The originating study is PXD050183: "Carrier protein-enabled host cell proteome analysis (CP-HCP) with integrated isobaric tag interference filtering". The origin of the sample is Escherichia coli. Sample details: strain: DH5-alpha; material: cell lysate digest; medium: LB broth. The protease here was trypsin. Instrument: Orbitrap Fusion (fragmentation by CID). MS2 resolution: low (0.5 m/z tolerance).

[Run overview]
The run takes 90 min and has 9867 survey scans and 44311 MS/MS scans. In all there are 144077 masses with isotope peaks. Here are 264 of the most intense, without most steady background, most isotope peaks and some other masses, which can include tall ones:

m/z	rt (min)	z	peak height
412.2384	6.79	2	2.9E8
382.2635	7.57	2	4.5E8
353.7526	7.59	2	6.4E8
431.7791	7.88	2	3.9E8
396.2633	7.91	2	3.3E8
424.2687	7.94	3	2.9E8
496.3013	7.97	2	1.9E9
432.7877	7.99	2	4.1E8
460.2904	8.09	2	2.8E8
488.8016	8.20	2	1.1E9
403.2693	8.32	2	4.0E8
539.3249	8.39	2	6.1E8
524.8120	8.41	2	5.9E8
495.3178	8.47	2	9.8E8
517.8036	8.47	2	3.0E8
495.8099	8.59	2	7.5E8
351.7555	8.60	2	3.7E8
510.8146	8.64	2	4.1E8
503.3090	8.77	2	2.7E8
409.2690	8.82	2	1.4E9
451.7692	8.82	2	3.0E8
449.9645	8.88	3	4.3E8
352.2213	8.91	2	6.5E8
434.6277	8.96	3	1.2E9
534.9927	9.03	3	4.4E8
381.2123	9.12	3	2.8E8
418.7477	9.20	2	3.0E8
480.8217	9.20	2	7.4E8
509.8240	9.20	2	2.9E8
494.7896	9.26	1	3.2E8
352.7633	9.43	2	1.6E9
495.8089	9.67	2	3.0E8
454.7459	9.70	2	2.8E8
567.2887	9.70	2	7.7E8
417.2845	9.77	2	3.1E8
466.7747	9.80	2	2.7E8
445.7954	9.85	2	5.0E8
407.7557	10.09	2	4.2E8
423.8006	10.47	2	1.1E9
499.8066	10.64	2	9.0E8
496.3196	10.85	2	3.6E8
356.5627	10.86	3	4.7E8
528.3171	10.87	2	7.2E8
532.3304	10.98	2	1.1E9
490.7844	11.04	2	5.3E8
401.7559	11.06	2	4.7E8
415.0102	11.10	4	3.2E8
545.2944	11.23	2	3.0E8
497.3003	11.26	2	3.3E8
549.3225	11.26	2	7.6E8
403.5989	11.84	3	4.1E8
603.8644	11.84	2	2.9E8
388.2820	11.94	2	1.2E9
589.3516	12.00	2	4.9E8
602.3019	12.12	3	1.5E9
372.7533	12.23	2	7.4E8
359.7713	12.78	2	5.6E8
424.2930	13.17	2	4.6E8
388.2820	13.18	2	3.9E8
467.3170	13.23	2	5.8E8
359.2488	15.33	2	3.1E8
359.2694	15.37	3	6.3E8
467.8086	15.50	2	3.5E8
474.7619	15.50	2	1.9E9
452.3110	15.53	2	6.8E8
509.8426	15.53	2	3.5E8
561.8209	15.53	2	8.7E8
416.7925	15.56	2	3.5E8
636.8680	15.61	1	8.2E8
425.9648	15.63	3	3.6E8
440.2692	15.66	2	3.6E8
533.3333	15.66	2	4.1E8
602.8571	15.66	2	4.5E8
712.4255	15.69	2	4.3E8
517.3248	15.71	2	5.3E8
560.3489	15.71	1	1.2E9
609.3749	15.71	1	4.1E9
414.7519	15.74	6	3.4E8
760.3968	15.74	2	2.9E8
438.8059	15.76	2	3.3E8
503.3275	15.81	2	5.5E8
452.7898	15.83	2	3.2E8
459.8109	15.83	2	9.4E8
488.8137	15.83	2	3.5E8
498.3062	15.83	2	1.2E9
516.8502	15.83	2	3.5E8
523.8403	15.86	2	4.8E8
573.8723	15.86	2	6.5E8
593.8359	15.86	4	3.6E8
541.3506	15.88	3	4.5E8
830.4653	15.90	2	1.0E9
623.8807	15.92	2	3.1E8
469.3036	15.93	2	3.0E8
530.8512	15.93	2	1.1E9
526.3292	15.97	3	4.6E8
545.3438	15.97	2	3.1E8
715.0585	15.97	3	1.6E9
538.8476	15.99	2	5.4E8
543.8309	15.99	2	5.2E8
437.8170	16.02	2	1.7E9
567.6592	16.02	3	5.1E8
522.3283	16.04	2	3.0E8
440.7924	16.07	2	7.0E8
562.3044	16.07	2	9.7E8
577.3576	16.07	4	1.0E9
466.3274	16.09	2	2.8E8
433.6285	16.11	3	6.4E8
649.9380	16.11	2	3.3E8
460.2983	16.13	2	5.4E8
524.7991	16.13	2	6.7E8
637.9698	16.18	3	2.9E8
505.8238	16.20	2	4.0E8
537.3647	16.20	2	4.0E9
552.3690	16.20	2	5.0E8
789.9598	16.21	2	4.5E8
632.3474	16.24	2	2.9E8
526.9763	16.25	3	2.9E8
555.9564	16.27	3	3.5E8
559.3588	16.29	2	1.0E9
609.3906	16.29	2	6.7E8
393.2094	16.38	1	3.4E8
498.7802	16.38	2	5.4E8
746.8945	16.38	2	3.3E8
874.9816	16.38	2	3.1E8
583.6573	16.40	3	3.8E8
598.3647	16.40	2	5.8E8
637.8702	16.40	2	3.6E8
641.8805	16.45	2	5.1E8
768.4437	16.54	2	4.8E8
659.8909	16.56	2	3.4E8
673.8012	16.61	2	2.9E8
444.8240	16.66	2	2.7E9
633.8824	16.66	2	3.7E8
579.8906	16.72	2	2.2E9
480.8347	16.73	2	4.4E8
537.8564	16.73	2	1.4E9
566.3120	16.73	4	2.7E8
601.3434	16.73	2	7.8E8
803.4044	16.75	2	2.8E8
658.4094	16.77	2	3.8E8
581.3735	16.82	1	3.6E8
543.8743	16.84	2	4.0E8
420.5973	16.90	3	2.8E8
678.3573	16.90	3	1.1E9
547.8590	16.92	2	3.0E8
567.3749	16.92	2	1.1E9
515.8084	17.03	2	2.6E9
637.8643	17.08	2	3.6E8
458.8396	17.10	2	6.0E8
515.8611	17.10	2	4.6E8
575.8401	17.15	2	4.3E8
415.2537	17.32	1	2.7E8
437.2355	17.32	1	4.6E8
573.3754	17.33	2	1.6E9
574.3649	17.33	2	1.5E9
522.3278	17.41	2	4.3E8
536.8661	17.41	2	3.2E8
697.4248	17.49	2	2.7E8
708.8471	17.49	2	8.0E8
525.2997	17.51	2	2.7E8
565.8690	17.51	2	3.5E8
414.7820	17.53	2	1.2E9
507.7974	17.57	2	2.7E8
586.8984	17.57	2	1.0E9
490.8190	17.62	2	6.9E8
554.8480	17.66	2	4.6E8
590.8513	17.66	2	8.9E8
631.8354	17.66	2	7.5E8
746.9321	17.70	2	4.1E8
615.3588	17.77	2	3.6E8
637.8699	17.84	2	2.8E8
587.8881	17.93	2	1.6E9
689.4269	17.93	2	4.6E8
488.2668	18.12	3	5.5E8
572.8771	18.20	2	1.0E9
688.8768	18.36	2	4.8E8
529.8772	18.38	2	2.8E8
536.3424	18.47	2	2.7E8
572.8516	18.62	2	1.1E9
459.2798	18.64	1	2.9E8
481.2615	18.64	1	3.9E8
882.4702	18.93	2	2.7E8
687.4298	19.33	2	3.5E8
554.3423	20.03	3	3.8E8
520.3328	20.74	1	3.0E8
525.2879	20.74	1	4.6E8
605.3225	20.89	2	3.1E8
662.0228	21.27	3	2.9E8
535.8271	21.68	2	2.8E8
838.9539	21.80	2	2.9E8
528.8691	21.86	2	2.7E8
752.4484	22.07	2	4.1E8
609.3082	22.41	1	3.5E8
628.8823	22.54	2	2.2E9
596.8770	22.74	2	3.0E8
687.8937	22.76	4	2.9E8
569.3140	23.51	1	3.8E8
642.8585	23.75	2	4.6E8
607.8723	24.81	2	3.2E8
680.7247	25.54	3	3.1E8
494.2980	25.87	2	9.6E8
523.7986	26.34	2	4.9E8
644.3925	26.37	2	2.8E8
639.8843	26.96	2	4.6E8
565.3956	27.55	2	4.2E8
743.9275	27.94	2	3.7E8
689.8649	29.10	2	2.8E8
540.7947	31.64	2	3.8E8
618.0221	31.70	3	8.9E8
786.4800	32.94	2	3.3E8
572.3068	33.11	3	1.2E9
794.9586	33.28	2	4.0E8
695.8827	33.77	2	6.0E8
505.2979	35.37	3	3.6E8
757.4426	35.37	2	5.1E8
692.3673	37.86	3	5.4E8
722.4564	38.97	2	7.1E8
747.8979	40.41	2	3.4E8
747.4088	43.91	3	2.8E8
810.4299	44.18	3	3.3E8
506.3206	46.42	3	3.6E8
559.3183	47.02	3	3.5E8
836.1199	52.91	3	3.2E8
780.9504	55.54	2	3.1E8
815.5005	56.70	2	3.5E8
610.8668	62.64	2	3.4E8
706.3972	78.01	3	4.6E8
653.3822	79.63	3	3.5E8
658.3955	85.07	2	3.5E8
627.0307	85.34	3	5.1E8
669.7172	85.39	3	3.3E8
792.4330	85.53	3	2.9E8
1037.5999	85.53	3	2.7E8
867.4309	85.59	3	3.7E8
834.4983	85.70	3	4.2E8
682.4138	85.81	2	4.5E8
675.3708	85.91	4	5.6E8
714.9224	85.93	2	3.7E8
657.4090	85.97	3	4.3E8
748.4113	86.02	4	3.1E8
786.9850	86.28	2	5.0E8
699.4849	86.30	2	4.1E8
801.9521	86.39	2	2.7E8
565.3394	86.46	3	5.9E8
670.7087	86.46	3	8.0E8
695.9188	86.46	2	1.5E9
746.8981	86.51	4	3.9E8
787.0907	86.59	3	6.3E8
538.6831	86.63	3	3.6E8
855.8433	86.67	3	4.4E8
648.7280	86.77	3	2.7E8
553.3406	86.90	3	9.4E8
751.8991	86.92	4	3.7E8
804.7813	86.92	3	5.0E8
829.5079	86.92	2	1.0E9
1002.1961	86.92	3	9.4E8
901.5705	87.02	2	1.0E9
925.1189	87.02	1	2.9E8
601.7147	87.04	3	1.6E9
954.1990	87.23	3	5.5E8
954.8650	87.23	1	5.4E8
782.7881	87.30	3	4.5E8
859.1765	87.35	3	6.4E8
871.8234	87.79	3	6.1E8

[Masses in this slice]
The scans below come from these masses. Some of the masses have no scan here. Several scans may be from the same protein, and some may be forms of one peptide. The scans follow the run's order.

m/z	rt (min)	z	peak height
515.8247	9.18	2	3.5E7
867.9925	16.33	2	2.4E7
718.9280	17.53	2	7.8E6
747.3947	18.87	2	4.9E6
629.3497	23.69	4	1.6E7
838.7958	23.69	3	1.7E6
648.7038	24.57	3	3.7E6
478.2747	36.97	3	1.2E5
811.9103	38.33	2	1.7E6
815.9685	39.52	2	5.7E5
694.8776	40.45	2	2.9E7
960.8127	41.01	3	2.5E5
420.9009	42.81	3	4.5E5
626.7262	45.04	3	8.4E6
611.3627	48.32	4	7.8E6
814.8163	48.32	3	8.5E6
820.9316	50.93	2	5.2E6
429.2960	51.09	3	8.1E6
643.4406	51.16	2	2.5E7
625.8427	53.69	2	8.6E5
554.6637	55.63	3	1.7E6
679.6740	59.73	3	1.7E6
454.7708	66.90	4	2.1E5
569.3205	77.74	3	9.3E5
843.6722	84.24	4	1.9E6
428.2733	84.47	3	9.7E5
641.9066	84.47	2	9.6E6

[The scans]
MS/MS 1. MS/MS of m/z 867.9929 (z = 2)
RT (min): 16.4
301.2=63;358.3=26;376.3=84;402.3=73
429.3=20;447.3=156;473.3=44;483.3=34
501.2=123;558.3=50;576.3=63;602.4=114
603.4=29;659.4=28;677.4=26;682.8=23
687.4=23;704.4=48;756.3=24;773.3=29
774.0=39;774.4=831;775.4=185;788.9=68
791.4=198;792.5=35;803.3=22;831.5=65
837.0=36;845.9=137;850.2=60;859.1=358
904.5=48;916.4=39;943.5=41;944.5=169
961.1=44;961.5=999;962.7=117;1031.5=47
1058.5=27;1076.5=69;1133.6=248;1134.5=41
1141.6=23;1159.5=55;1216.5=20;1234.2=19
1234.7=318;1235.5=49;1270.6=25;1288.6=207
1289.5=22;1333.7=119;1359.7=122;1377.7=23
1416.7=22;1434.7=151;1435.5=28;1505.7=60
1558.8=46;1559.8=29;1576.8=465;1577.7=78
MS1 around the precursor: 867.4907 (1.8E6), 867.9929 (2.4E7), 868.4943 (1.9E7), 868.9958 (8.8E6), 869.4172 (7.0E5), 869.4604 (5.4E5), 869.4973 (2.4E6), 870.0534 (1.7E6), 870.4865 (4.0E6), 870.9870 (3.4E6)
Fragment ions: y1 +K[+229.1629] 376.3 | y2 +A 447.3 | y3 +E 576.3 | y4 +Q 704.4 | y5 +S 791.4 | y6 +L 904.5 | y7 +G 961.5 | y8 +D 1076.5 | y9 +G 1133.6 | y10 +T 1234.7 | y11 +V 1333.7 | y12 +T 1434.7 | b1 +[+229.1629]-A 301.2 | b2 +T 402.3 | b3 +V 501.2 | b4 +T 602.4 | b5 +G 659.4 | b6 +D 774.4 | b7 +G 831.5 | b8 +L 944.5 | b9 +S 1031.5 | b10 +Q 1159.5 | b11 +E 1288.6 | b12 +A 1359.7 | y1-18 358.3 | y2-18 429.3 | y4-17 687.4 | y5-18 773.3 | y7-18 943.5 | y8-18 1058.5 | y12-18 1416.7 | b3-18 483.3 | b10-18 1141.6 | b11-18 1270.6 | a3 473.3 | parent-18(2+) 859.1 | b4 iso1 603.4 | b6 iso1 775.4 | y5 iso1 792.5 | y7 iso1 962.7 | y9 iso1 1134.5 | y10 iso1 1235.5 | b11 iso1 1289.5 | y12 iso1 1435.5
Sequences that fit:
* [+229.1629]-ATVTGDGLSQEAK[+229.1629], 99%
Protein: Potassium binding protein Kbp (kbp, P0ADE6)

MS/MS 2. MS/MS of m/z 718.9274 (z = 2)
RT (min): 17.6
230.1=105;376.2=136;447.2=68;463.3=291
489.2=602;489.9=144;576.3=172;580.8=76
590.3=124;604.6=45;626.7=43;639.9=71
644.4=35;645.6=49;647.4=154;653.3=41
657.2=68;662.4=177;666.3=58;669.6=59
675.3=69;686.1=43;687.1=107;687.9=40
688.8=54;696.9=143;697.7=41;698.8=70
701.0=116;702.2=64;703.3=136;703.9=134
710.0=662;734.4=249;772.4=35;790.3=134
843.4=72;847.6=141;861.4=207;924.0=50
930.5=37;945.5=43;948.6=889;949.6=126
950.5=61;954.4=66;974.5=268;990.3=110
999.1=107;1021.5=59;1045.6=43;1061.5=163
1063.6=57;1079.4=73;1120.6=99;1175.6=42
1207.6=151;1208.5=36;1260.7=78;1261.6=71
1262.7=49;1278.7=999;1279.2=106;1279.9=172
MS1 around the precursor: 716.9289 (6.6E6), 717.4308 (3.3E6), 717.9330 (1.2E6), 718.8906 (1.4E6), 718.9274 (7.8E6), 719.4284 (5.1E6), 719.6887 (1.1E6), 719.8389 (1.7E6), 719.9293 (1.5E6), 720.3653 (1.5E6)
Fragment ions: y1 +K[+229.1629] 376.2 | y2 +S 463.3 | y3 +I 576.3 | y4 +A 647.4 | y5 +S 734.4 | y6 +L 847.6 | y7 +T 948.6 | y8 +D 1063.6 | y9 +G 1120.6 | b3 +[+229.1629]-SGD 489.2 | b4 +T 590.3 | b5 +L 703.3 | b6 +S 790.3 | b7 +A 861.4 | b8 +I 974.5 | b9 +S 1061.5 | y7-18 930.5 | y8-18 1045.6 | b6-18 772.4 | b7-18 843.4 | parent-18(2+) 710.0 | y7 iso1 949.6
Sequences that fit:
* [+229.1629]-SGDTLSAISK[+229.1629], 99%
Protein: Potassium binding protein Kbp (kbp, P0ADE6)

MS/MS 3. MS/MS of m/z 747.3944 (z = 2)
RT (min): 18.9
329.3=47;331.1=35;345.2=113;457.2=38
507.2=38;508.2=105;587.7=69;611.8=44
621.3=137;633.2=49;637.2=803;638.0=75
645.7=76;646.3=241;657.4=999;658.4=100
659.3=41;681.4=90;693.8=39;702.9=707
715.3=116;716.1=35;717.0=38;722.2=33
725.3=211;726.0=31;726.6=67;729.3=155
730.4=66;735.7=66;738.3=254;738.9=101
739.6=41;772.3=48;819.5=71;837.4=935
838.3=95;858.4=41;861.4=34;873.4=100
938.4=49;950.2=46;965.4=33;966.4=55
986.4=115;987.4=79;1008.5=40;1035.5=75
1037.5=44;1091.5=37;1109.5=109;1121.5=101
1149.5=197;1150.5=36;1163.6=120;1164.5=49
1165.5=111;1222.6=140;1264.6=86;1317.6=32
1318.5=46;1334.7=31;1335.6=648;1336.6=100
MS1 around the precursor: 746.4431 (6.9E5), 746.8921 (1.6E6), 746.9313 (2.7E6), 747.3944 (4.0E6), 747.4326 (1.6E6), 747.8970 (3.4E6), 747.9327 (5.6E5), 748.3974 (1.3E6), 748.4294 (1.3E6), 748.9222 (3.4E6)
Fragment ions: y6 657.4 | y6(2+) 329.3 | y7 +D 772.3 | y8 +T 873.4 | y9 +L 986.4 | y10 +Y 1149.5 | b1 +[+229.1629]-D 345.2 | b2 +Y 508.2 | b3 +L 621.3 | b4 +T 722.2 | b5 +D 837.4 | b6 +T 938.4 | b8 +GN 1109.5 | b9 +L 1222.6 | b5-18 819.5 | b8-18 1091.5 | parent-18(2+) 738.3 | y6 iso1 658.4 | b5 iso1 838.3 | y9 iso1 987.4 | y10 iso1 1150.5
Sequences that fit:
* [+229.1629]-DYLTDTGNLPR, 99%
Protein: Bacterial non-heme ferritin (ftnA, P0A9A0)

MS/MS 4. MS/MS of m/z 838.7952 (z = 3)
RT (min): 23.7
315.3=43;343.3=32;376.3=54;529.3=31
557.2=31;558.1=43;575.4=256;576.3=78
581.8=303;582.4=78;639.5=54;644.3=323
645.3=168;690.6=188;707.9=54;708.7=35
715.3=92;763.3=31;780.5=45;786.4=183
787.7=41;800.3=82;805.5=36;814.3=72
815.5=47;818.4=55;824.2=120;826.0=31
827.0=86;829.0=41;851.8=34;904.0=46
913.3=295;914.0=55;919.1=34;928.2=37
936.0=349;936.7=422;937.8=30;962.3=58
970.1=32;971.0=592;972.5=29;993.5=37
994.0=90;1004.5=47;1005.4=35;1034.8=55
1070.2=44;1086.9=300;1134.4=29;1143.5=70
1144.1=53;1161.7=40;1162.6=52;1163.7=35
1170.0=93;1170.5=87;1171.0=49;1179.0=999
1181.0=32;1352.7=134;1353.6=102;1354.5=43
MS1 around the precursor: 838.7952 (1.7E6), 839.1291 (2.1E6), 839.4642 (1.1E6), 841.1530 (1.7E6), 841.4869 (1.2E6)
Fragment ions: y1 +K[+229.1629] 376.3 | y3 +QA 575.4 | y5 +DD 805.5 | y6 +K[+229.1629] 1162.6 | y6(2+) 581.8 | y8(2+) +HD 707.9 | y10(2+) +GQ 800.3 | y13(2+) +AVT 936.0 | y14(2+) +D 994.0 | y15(2+) +W 1086.9 | b1 +[+229.1629]-L 343.3 | b2 +W 529.3 | b3 +D 644.3 | b4 +A 715.3 | b7 +VTG 972.5 | b10 +QHD 1352.7 | b12(2+) +K[+229.1629]D 913.3 | b15(2+) +DQA 1070.2 | a1 315.3 | a5 786.4 | y3 iso1 576.3 | b3 iso1 645.3 | y6 iso1 1163.7 | b10 iso1 1353.6
Sequences that fit:
* [+229.1629]-LWDAVTGQHDK[+229.1629]DDQAK[+229.1629], 99%
Protein: Potassium binding protein Kbp (kbp, P0ADE6)

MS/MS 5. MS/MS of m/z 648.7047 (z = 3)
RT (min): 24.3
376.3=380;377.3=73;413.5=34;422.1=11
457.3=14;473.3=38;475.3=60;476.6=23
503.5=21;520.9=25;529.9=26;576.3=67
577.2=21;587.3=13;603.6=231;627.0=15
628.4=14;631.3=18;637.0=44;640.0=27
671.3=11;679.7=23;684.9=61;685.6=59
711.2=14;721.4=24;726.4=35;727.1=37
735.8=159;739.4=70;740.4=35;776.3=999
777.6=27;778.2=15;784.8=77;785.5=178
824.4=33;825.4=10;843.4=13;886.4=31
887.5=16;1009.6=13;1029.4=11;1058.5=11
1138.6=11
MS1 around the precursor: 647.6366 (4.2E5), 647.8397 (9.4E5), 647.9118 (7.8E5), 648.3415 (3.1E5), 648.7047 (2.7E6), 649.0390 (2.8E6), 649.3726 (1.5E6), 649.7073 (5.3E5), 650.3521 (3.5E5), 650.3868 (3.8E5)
Fragment ions: y1 +K[+229.1629] 376.3 | y2 +V 475.3 | y3 +T 576.3 | y4 +Y 739.4 | y5 +F 886.4 | b5 671.3 | b7 +TA 843.4 | b9 +SQ 1058.5 | b9(2+) 529.9 | b10(2+) +F 603.6 | b11(2+) +Y 684.9 | b12(2+) +T 735.8 | b13(2+) +V 784.8 | b9-18(2+) 520.9 | b12-18(2+) 726.4 | b13-18(2+) 776.3 | y1 iso1 377.3 | y3 iso1 577.2 | y4 iso1 740.4 | y5 iso1 887.5
Sequences that fit:
* [+229.1629]-TATPATASQFYTVK[+229.1629], 99%
Protein: Potassium binding protein Kbp (kbp, P0ADE6)

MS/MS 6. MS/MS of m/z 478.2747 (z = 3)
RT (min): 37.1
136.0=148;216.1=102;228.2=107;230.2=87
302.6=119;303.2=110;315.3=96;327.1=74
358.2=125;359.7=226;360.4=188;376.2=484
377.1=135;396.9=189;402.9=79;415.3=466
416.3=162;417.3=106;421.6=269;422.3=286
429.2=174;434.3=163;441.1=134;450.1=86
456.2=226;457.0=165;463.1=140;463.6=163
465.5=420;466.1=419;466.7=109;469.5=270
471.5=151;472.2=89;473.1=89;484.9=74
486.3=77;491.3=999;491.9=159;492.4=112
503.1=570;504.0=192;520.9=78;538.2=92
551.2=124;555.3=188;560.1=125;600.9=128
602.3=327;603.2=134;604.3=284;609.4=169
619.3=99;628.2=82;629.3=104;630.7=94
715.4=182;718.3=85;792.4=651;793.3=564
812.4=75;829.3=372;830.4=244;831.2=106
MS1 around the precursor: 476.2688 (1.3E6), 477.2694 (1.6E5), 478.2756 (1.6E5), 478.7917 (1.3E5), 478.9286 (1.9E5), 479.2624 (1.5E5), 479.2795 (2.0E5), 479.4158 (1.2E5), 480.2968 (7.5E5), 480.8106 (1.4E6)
Fragment ions: y1 +K[+229.1629] 376.2 | y2 +D 491.3 | y3 +L 604.3 | y3(2+) 302.6 | y4 +N 718.3 | y4(2+) 359.7 | y6(2+) +VL 465.5 | y8(2+) +GM 560.1 | y9(2+) +V 609.4 | b2 +SQ 216.1 | b5 +VGM 503.1 | b6 +V 602.3 | b7 +L 715.4 | b8 +N 829.3 | b8(2+) 415.3 | b8-17 812.4 | b7(2+) or y1-18 358.2 | y1 iso1 377.1 | b5 iso1 504.0 | b6 iso1 603.2 | b8 iso1 830.4
Sequences that fit:
* SQVGMVLNLDK[+229.1629], 99%
Protein: Respiratory nitrate reductase 1 beta chain (narH, P11349) (or a close relative)

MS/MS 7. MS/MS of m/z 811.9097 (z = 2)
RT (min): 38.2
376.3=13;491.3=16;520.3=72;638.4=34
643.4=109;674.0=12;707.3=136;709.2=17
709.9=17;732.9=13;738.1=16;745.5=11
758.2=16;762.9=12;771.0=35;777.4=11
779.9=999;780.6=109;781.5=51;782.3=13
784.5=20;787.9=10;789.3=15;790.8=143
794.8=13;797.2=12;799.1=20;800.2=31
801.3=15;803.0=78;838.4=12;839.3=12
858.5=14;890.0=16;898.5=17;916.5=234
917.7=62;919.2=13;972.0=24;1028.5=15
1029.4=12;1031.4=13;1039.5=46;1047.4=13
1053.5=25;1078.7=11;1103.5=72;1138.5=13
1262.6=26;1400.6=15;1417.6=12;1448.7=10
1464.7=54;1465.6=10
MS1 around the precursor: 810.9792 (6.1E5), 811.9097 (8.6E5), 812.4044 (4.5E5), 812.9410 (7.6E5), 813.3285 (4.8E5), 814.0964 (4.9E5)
Fragment ions: y4 520.3 | y8 916.5 | b4 707.3 | b8 1103.5 | b11 +MLT 1448.7 | parent-18(2+) 803.0 | y8 iso1 917.7
Sequences that fit:
* [+229.1629]-SM[+15.9949]QDPIADMLTR, 90%
Protein: Small ribosomal subunit protein uS8 (rpsH, P0A7W9)

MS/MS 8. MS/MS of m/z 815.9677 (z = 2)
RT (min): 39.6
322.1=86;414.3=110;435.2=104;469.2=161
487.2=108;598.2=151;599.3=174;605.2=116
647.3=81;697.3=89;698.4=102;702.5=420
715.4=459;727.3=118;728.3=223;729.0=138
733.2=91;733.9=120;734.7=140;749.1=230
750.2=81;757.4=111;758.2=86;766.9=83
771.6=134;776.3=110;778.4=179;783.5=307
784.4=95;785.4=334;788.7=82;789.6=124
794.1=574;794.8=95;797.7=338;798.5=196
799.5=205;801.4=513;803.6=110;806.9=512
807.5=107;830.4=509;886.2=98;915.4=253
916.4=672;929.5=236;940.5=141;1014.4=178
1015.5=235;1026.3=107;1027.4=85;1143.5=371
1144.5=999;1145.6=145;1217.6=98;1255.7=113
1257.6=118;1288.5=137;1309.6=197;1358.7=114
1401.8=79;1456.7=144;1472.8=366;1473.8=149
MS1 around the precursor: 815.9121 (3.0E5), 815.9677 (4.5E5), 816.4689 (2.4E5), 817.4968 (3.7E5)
Fragment ions: y4 605.2 | y5 +P 702.5 | y6 +V 801.4 | y7 +D 916.4 | y9 +WD 1217.6 | y10 +A 1288.5 | b2 +[+229.1629]-LA 414.3 | b4 +WD 715.4 | b5 +D 830.4 | b6 +V 929.5 | b10 1255.7 | y8-17 1014.4 | b4-18 697.3 | parent-18(2+) 806.9
Sequences that fit:
* [+229.1629]-LAWDDVPAGTK[+229.1629], 99%
Protein: UPF0098 protein YbhB (ybhB, P12994)

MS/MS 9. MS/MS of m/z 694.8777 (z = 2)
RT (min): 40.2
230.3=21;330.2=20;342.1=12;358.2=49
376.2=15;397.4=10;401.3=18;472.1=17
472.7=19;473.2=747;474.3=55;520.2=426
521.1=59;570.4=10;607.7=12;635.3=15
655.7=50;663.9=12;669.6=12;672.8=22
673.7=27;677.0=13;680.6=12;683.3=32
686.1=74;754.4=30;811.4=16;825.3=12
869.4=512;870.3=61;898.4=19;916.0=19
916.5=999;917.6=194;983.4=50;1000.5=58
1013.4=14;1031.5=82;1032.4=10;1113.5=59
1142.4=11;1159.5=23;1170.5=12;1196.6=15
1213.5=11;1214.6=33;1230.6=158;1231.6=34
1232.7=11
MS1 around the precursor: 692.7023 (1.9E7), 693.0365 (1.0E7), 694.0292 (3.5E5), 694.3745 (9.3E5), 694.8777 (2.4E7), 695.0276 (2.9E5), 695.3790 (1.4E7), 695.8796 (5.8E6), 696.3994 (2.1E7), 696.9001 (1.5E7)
Compared with scan 7, this peptide measures about 234.06 Da lighter. Shared peaks include scan 7's y4 and y8. Moved by the same mass: that scan's b4 to 473.2 (b2 here), b8 to 869.4 (b6 here), b11 to 1214.6 (b9 here).
Fragment ions: y4 520.2 | y8 916.5 | y9 +D 1031.5 | b1 +[+229.1629]-Q 358.2 | b2 +D 473.2 | b4 +PI 683.3 | b5 +A 754.4 | b6 +D 869.4 | b7 +M 1000.5 | b8 +L 1113.5 | b9 +T 1214.6 | b7-17 983.4 | b9-18 1196.6 | a1 330.2 | parent-18(2+) 686.1 | b2 iso1 474.3 | y4 iso1 521.1 | b6 iso1 870.3 | y8 iso1 917.6 | y9 iso1 1032.4
Sequences that fit:
* [+229.1629]-QDPIADMLTR, 99%
Protein: Small ribosomal subunit protein uS8 (rpsH, P0A7W9)

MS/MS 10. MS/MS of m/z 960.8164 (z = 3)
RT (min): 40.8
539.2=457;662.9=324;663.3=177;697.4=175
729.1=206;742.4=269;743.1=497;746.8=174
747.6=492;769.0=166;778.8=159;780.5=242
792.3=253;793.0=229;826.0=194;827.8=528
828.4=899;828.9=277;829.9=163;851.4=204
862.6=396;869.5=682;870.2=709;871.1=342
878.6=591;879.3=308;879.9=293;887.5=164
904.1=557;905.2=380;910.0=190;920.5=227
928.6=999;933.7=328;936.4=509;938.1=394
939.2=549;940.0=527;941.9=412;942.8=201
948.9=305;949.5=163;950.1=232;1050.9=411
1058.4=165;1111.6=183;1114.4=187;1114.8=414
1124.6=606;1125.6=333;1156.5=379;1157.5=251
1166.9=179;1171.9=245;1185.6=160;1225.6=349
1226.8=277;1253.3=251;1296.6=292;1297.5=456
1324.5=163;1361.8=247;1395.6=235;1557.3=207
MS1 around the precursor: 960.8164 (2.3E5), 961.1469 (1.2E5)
Fragment ions: y2 +YK[+229.1629] 539.2 | y5 +GAI 780.5 | y9 1225.6 | y10 +A 1296.6 | y11 +V 1395.6 | y12(2+) +C[+57.0215] 778.8 | y14(2+) +PA 862.6 | b7 1156.5 | b9 +PA 1324.5 | b9(2+) 662.9 | b10(2+) +C[+57.0215] 743.1 | b11(2+) +V 792.3 | b12(2+) +A 828.4 | b13(2+) +T 878.6 | b16(2+) +C[+57.0215]PS 1050.9 | b18(2+) +GA 1114.8 | b14-18(2+) 949.5 | y8 or y18(2+) 1124.6 | b7 iso1 1157.5 | y9 iso1 1226.8
Sequences that fit:
* [+229.1629]-LC[+57.0215]EHC[+57.0215]LNPAC[+57.0215]VATC[+57.0215]PSGAIYK[+229.1629] isolated at M+1, 80%
* [+229.1629]-LC[+57.0215]EHC[+57.0215]LN[+0.9840]PAC[+57.0215]VATC[+57.0215]PSGAIYK[+229.1629], 20%
Protein: Respiratory nitrate reductase 1 beta chain (narH, P11349)

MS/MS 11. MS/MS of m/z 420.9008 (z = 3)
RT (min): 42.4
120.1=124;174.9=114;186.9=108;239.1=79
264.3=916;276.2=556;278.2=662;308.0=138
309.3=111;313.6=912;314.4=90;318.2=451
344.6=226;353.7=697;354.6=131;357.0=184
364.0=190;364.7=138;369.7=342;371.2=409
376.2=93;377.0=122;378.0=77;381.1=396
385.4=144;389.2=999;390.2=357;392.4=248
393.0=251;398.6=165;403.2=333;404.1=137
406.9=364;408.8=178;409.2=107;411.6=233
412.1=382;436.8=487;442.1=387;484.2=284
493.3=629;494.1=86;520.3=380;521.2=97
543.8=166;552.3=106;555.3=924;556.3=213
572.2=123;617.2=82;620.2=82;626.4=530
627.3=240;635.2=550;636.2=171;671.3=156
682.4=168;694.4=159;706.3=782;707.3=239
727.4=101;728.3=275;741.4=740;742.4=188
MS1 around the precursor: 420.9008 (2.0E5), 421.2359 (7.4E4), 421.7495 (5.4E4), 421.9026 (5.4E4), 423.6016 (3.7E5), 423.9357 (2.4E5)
Relative to scan 9, this peptide measures about 128.06 Da lighter. The peaks in common include scan 9's y4. Shifted by that mass: scan 9's b4 to 555.3 (b3 here), b5 to 626.4 (b4 here), b6 to 741.4 (b5 here).
Fragment ions: y1 +R 174.9 | y2 +T 276.2 | y3 +L 389.2 | y4 +M 520.3 | y5 +D 635.2 | y5(2+) 318.2 | y6 +A 706.3 | y6(2+) 353.7 | b2 +[+229.1629]-DP 442.1 | b3 +I 555.3 | b4 +A 626.4 | b4(2+) 313.6 | b5 +D 741.4 | b5(2+) 371.2 | b6(2+) +M 436.8 | b7(2+) +L 493.3 | b8(2+) +T 543.8 | y3 iso1 390.2 | y4 iso1 521.2 | b3 iso1 556.3 | b4 iso1 627.3 | y5 iso1 636.2 | y6 iso1 707.3 | b5 iso1 742.4
Sequences that fit:
* [+229.1629]-DPIADMLTR, 99%
Protein: Small ribosomal subunit protein uS8 (rpsH, P0A7W9)

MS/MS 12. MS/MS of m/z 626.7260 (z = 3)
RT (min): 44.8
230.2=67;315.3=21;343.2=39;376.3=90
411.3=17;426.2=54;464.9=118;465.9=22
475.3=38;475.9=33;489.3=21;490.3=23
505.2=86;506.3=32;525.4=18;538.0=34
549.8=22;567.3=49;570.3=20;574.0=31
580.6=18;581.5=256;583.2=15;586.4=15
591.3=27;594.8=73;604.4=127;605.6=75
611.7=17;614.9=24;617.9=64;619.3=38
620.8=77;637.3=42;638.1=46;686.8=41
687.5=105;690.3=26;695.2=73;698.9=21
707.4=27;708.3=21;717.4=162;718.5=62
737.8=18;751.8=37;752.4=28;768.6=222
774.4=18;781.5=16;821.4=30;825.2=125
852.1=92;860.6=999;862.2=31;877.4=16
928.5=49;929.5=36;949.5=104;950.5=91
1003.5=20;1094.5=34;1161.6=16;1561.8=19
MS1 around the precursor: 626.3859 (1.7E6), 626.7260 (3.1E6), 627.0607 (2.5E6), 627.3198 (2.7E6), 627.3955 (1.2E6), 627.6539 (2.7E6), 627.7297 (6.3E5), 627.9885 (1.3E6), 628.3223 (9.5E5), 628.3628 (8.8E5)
Fragment ions: y1 +K[+229.1629] 376.3 | y2 +L 489.3 | y4 +PM 717.4 | y5(2+) +K[+229.1629] 538.0 | y6(2+) +N 594.8 | y9(2+) +FEA 768.6 | b1 +[+229.1629]-I 343.2 | b2 +F 490.3 | b3 +E 619.3 | b4 +A 690.3 | b6(2+) +NK[+229.1629] 581.5 | b9(2+) +PML 751.8 | a1 315.3 | a3 591.3 | y4 iso1 718.5
Sequences that fit:
* [+229.1629]-IFEANK[+229.1629]PMLK[+229.1629], 99%
Protein: Potassium binding protein Kbp (kbp, P0ADE6)

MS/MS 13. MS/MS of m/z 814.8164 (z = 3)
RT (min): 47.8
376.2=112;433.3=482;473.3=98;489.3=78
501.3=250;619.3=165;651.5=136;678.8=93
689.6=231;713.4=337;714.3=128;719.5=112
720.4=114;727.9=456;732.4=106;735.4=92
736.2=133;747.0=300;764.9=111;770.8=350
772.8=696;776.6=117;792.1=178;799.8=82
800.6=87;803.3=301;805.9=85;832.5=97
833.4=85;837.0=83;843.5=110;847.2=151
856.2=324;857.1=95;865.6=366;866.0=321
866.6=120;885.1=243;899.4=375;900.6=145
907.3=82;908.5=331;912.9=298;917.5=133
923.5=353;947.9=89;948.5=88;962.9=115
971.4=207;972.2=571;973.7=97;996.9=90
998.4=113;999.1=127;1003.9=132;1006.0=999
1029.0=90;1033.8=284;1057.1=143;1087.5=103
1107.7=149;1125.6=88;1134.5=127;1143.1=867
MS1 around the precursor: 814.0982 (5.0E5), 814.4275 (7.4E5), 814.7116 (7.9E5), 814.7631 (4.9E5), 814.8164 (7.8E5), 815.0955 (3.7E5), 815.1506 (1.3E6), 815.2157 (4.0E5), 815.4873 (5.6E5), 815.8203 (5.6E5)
Fragment ions: y1 +K[+229.1629] 376.2 | y2 +G 433.3 | y4 +AD 619.3 | y5 +I 732.4 | y7 +IQ 973.7 | y10(2+) +K[+229.1629]VN 772.8 | y12(2+) +AD 865.6 | y13(2+) +D 923.5 | y14(2+) +P 971.4 | y16(2+) +GI 1057.1 | b3 +[+229.1629]-TGI 501.3 | b5 +PD 713.4 | b7 +AD 899.4 | b10(2+) +K[+229.1629]VN 735.4 | b11(2+) +I 792.1 | b12(2+) +Q 856.2 | b13(2+) +I 912.9 | b15(2+) +AD 1006.0 | y6-17 843.5 | a3 473.3 | b5 iso1 714.3 | b7 iso1 900.6
Sequences that fit:
* [+229.1629]-TGIPDADK[+229.1629]VNIQIADGK[+229.1629], 99%
Protein: Potassium binding protein Kbp (kbp, P0ADE6)

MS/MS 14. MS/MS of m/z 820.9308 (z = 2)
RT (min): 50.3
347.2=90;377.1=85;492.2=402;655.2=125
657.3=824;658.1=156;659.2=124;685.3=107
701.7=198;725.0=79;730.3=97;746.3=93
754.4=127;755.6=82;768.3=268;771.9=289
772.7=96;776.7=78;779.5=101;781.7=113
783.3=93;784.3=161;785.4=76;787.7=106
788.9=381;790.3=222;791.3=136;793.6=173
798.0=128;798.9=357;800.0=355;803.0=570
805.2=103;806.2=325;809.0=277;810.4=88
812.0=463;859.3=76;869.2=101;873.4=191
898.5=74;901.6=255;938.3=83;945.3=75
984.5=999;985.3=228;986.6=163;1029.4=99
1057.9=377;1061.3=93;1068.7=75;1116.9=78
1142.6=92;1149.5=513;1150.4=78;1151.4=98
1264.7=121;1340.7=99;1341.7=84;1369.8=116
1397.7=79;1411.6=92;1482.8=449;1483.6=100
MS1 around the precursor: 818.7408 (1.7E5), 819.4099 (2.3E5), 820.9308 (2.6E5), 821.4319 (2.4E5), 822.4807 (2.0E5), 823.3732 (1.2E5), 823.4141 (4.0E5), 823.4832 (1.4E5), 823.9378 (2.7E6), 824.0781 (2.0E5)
Compared with scan 3, the neutral mass is about 147.07 Da heavier. Shared peaks include scan 3's y6, y8 and y10. Moved by the same mass: that scan's b1 to 492.2 (b2 here), b2 to 655.2 (b3 here), b3 to 768.3 (b4 here), b4 to 869.2 (b5 here), b5 to 984.5 (b6 here).
Fragment ions: y6 657.3 | y8 +TD 873.4 | y10 +YL 1149.5 | b1 +[+229.1629]-F 377.1 | b2 +D 492.2 | b3 +Y 655.2 | b4 +L 768.3 | b5 +T 869.2 | b6 +D 984.5 | parent-18(2+) 812.0 | y6 iso1 658.1 | b6 iso1 985.3 | y10 iso1 1150.4
Sequences that fit:
* [+229.1629]-FDYLTDTGNLPR, 99%
Protein: Bacterial non-heme ferritin (ftnA, P0A9A0)

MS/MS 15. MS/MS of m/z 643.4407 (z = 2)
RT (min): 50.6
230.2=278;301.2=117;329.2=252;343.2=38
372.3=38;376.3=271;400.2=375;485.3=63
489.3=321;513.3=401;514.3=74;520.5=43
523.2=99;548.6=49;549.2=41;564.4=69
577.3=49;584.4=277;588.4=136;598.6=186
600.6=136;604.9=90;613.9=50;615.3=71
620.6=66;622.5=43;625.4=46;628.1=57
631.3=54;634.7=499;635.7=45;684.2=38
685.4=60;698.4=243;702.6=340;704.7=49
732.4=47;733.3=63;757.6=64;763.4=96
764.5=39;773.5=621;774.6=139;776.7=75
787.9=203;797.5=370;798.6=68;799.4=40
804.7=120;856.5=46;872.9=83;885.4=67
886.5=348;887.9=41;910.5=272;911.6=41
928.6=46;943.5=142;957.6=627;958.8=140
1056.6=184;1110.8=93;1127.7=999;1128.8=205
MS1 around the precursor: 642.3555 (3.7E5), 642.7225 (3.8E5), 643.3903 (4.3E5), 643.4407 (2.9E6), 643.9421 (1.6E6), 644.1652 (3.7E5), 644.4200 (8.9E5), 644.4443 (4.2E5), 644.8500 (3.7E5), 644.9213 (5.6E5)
Fragment ions: y1 +K[+229.1629] 376.3 | y2 +L 489.3 | y3 +V 588.4 | y4 +N 702.6 | y5 +A 773.5 | y6 +I 886.5 | y7 +A 957.6 | b1 +[+229.1629]-V 329.2 | b2 +A 400.2 | b3 +I 513.3 | b4 +A 584.4 | b5 +N 698.4 | b6 +V 797.5 | b7 +L 910.5 | y4-17 685.4 | a1 301.2 | a2 372.3 | a3 485.3 | parent-18(2+) 634.7 | b3 iso1 514.3 | y5 iso1 774.6 | b6 iso1 798.6 | b7 iso1 911.6 | y7 iso1 958.8
Sequences that fit:
* [+229.1629]-VAIANVLK[+229.1629], 99%
Protein: Small ribosomal subunit protein uS8 (rpsH, P0A7W9)

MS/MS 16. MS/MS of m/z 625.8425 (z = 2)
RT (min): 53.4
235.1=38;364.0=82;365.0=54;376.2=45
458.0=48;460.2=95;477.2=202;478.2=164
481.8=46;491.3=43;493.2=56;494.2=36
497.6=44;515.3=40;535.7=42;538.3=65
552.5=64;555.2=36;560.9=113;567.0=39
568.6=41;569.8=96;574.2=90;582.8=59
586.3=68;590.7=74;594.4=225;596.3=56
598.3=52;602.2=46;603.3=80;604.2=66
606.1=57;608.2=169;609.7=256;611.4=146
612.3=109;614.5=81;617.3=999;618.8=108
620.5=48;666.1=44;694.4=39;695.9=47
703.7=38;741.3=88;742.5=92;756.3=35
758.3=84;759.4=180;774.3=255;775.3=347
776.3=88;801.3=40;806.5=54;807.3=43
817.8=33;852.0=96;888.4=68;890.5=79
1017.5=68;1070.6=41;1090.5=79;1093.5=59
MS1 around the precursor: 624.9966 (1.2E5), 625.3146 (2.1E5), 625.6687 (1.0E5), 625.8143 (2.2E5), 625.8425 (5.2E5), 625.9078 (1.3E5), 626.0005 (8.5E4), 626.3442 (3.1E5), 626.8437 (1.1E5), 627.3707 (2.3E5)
Fragment ions: no assignments
Sequences that fit: no peptide assigned

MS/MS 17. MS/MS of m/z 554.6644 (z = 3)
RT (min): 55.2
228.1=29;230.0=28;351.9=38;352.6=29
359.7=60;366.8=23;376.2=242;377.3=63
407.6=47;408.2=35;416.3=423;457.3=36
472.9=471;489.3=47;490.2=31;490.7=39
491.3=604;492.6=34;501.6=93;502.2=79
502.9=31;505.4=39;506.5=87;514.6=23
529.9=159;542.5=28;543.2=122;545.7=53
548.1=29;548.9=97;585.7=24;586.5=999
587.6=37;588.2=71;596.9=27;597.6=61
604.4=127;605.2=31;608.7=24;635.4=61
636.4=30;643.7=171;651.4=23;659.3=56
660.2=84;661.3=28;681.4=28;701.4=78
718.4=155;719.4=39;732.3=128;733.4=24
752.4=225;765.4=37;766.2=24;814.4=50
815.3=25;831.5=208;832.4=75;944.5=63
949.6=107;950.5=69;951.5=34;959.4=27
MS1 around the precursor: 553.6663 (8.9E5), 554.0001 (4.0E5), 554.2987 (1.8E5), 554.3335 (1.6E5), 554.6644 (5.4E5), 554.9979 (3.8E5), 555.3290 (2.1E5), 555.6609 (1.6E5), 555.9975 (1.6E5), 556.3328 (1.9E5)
Relative to scan 6, this peptide measures about 229.17 Da heavier. The peaks in common include scan 6's y1, y2, y3 and y4. Shifted by that mass, divided by the ion's charge: scan 6's b5 to 732.3, b7 to 944.5, b8(2+) to 529.9.
Fragment ions: y1 +K[+229.1629] 376.2 | y2 +D 491.3 | y3 +L 604.4 | y4 +N 718.4 | b5 732.3 | b7 +VL 944.5 | b7(2+) 472.9 | b8(2+) +N 529.9 | b9(2+) +L 586.5 | b10(2+) +D 643.7 | y4-17 701.4 | y5(2+) or b6(2+) 416.3 | y5 or b6 831.5 | parent-18(3+) 548.9 | y1 iso1 377.3 | y4 iso1 719.4 | b5 iso1 733.4
Sequences that fit:
* [+229.1629]-SQVGMVLNLDK[+229.1629], 99%
Protein: Respiratory nitrate reductase 1 beta chain (narH, P11349) (or a close relative)

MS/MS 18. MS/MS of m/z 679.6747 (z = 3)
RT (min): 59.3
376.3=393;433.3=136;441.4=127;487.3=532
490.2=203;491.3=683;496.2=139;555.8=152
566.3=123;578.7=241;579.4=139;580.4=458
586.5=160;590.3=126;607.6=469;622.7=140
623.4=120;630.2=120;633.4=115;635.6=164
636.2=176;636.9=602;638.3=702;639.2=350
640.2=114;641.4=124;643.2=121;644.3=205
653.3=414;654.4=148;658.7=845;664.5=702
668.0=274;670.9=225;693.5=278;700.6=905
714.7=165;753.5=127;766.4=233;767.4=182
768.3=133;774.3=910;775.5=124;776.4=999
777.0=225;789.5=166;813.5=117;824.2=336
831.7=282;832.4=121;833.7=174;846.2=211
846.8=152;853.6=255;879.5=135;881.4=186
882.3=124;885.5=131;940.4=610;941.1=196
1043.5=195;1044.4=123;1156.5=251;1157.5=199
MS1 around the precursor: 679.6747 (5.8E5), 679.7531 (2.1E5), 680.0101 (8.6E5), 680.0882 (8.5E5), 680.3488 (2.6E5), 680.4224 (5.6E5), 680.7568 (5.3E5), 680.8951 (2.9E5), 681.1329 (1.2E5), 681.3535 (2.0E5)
Fragment ions: y1 +K[+229.1629] 376.3 | y2 +D 491.3 | y3 +F 638.3 | y4 +E 767.4 | y5 +G 824.2 | y6 +G 881.4 | y6(2+) 441.4 | y8(2+) +DL 555.8 | b5 813.5 | b7 +DD 1043.5 | b8 +L 1156.5 | b8(2+) 578.7 | b9(2+) +G 607.6 | b11(2+) +GE 700.6 | b12(2+) +F 774.3 | y3 iso1 639.2 | y6 iso1 882.3 | b7 iso1 1044.4 | b8 iso1 1157.5
Sequences that fit:
* [+229.1629]-GPNWEDDLGGEFDK[+229.1629], 99%
Protein: Respiratory nitrate reductase 1 beta chain (narH, P11349)

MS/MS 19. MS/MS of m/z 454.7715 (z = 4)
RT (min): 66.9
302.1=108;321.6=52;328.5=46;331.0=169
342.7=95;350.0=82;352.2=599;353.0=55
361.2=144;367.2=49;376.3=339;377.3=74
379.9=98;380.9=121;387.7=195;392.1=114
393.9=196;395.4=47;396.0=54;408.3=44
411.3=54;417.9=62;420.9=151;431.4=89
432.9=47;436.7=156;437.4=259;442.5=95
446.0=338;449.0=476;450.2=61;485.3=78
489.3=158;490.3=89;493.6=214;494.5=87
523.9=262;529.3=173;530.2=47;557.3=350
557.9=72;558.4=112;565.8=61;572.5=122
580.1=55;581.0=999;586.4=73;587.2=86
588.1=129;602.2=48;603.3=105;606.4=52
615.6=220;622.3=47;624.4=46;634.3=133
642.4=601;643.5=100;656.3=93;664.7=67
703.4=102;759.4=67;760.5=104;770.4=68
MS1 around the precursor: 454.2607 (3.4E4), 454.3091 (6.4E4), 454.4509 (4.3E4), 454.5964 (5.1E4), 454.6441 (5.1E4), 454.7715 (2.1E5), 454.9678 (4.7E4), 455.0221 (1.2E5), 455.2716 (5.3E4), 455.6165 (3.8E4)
Fragment ions: y1 +K[+229.1629] 376.3 | y2 +I 489.3 | y3 +N 603.3 | y4 +R 759.4 | y7(2+) +RDI 572.5 | y9(3+) +NS 449.0 | b7(2+) 529.3 | y1 iso1 377.3
Sequences that fit:
* [+229.1629]-NQNSRDIRNIK[+229.1629], 90%
Protein: Uncharacterized protein (Z1121, A0A9Q6Z9H4)

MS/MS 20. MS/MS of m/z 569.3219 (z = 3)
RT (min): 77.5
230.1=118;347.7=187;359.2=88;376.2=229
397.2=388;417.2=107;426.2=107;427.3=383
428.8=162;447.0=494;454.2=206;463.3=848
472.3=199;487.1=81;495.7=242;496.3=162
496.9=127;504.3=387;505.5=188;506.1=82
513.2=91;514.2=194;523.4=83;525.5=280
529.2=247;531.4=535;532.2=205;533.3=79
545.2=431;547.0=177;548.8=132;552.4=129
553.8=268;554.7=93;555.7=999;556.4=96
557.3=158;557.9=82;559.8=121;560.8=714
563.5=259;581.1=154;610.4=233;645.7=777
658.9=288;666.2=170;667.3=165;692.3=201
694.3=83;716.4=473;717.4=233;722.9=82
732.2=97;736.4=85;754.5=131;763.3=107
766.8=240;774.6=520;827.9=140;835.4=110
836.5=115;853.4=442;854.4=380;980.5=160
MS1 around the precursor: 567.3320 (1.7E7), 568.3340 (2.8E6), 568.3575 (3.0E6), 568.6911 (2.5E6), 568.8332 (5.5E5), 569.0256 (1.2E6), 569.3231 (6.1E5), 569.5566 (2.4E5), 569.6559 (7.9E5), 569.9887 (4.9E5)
Fragment ions: y3 +IER 417.2 | y4 +D 532.2 | y6 +AL 716.4 | y7(2+) +H 427.3 | b2 +[+229.1629]-YI 506.1 | b4 +FT 754.5 | b6(2+) +VH 495.7 | b7(2+) +A 531.4 | b9(2+) +LD 645.7 | b11(2+) +IE 766.8 | y4-18 514.2 | b4-18 736.4 | b5-18 or y7-18 835.4 | y7 or b5 853.4 | parent-18(3+) 563.5 | y4 iso1 533.3 | y6 iso1 717.4
Sequences that fit:
* [+229.1629]-YIFTVHALDIER, 99%
Protein: UPF0098 protein YbhB (ybhB, P12994)

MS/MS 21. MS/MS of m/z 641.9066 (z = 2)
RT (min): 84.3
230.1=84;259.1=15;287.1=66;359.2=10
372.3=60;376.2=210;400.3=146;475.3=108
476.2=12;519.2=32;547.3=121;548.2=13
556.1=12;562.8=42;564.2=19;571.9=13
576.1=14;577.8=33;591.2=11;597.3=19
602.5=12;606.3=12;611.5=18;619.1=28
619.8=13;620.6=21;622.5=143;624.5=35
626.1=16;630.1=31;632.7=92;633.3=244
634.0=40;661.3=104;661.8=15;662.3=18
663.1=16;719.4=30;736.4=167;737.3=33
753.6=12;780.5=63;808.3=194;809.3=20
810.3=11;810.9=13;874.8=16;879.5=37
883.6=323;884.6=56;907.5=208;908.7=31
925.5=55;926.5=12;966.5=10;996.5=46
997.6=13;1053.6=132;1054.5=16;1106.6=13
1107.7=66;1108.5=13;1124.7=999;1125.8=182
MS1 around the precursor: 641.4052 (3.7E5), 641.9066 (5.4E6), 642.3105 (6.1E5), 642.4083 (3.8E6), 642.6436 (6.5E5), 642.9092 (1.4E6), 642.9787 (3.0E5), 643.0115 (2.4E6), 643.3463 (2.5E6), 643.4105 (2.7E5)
Fragment ions: y1 +K[+229.1629] 376.2 | y2 +V 475.3 | y3 +F 622.5 | y4 +N 736.4 | y5 +F 883.6 | y6 +L 996.5 | b1 +[+229.1629]-G 287.1 | b2 +L 400.3 | b3 +F 547.3 | b4 +N 661.3 | b5 +F 808.3 | b6 +V 907.5 | y4-17 719.4 | a2 372.3 | a3 519.2 | a5 780.5 | a6 879.5 | parent-18(2+) 632.7 | y2 iso1 476.2 | b3 iso1 548.2 | y4 iso1 737.3 | b5 iso1 809.3 | y5 iso1 884.6 | b6 iso1 908.7 | y6 iso1 997.6
Sequences that fit:
* [+229.1629]-GLFNFVK[+229.1629], 99%
Protein: Potassium binding protein Kbp (kbp, P0ADE6)

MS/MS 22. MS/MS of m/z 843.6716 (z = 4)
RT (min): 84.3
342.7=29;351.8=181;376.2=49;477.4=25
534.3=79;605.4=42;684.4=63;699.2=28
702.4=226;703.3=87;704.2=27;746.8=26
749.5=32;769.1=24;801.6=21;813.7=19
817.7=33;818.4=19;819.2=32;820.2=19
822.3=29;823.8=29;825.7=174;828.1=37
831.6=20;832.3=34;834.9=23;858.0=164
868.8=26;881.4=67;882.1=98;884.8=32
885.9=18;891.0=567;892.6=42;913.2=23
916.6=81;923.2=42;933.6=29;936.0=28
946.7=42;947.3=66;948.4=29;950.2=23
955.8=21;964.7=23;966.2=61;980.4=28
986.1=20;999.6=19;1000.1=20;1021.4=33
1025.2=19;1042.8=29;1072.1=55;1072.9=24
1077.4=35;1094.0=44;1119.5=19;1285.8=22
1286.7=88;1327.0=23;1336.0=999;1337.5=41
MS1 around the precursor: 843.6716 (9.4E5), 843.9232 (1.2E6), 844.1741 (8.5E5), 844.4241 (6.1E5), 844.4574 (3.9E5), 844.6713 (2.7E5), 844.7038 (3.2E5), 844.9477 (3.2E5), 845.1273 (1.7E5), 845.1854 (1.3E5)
Relative to scan 8, the neutral mass is about 1740.74 Da heavier. The peaks in common include scan 8's y4, y5, y6 and y7.
Fragment ions: y1 +K[+229.1629] 376.2 | y2 +T 477.4 | y3 +G 534.3 | y4 +A 605.4 | y5 +P 702.4 | y5(2+) 351.8 | y6 +V 801.6 | y7 +D 916.6 | b13(2+) 825.7 | b16(2+) +SPH 986.1 | b22(2+) 1336.0 | b22(3+) 891.0 | y5-18 684.4 | b21(3+) or y22-17(3+) 858.0 | y5 iso1 703.3
Sequences that fit:
* [+229.1629]-HVFNGMGYDGDNISPHLAWDDVPAGTK[+229.1629], 99%
Protein: UPF0098 protein YbhB (ybhB, P12994)

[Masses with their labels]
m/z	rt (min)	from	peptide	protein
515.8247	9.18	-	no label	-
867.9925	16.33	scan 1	[+229.1629]-ATVTGDGLSQEAK[+229.1629]	kbp
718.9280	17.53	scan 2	[+229.1629]-SGDTLSAISK[+229.1629]	kbp
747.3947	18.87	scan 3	[+229.1629]-DYLTDTGNLPR	ftnA
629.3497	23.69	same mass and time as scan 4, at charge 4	[+229.1629]-LWDAVTGQHDK[+229.1629]DDQAK[+229.1629]	kbp
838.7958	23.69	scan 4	[+229.1629]-LWDAVTGQHDK[+229.1629]DDQAK[+229.1629]	kbp
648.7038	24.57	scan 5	[+229.1629]-TATPATASQFYTVK[+229.1629]	kbp
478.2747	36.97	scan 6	SQVGMVLNLDK[+229.1629]	narH (or a close relative)
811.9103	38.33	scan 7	[+229.1629]-SM[+15.9949]QDPIADMLTR	rpsH
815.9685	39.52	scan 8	[+229.1629]-LAWDDVPAGTK[+229.1629]	ybhB
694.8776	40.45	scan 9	[+229.1629]-QDPIADMLTR	rpsH
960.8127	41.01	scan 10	[+229.1629]-LC[+57.0215]EHC[+57.0215]LNPAC[+57.0215]VATC[+57.0215]PSGAIYK[+229.1629] isolated at M+1 (uncertain)	narH
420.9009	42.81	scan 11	[+229.1629]-DPIADMLTR	rpsH
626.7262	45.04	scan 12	[+229.1629]-IFEANK[+229.1629]PMLK[+229.1629]	kbp
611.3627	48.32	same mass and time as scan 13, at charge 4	[+229.1629]-TGIPDADK[+229.1629]VNIQIADGK[+229.1629]	kbp
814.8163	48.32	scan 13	[+229.1629]-TGIPDADK[+229.1629]VNIQIADGK[+229.1629]	kbp
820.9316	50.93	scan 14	[+229.1629]-FDYLTDTGNLPR	ftnA
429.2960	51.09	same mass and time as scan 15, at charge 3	[+229.1629]-VAIANVLK[+229.1629]	rpsH
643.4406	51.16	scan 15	[+229.1629]-VAIANVLK[+229.1629]	rpsH
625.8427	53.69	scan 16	no label	-
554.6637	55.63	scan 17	[+229.1629]-SQVGMVLNLDK[+229.1629]	narH (or a close relative)
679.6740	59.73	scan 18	[+229.1629]-GPNWEDDLGGEFDK[+229.1629]	narH
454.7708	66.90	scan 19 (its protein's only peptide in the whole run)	[+229.1629]-NQNSRDIRNIK[+229.1629]	Uncharacterized protein (A0A9Q6Z9H4) (rests on one peptide)
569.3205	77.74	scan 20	[+229.1629]-YIFTVHALDIER	ybhB
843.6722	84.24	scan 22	[+229.1629]-HVFNGMGYDGDNISPHLAWDDVPAGTK[+229.1629]	ybhB
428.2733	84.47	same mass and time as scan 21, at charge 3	[+229.1629]-GLFNFVK[+229.1629]	kbp
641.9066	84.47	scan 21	[+229.1629]-GLFNFVK[+229.1629]	kbp

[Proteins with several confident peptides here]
- Scans 1, 2, 4, 5, 12, 13 and 21: 7 peptides of Potassium binding protein Kbp (kbp, P0ADE6). These scans cover residues 2-8, 14-29, 38-67, 89-112 and 124-133 of its 149 residues.
- Scans 3 and 14: 2 peptides of Bacterial non-heme ferritin (ftnA, P0A9A0). These scans cover residues 58-69 of its 165 residues.
- Scans 6, 10, 17 and 18: 3 peptides of Respiratory nitrate reductase 1 beta chain (narH, P11349). These scans cover residues 5-15, 141-154 and 183-203 of its 512 residues. 1 of the peptides could also come from a close relative.
- Scans 7, 9, 11 and 15: 4 peptides of Small ribosomal subunit protein uS8 (rpsH, P0A7W9). These scans cover residues 2-13 and 34-41 of its 130 residues.
- Scans 8, 20 and 22: 3 peptides of UPF0098 protein YbhB (ybhB, P12994). These scans cover residues 18-44 and 116-127 of its 158 residues.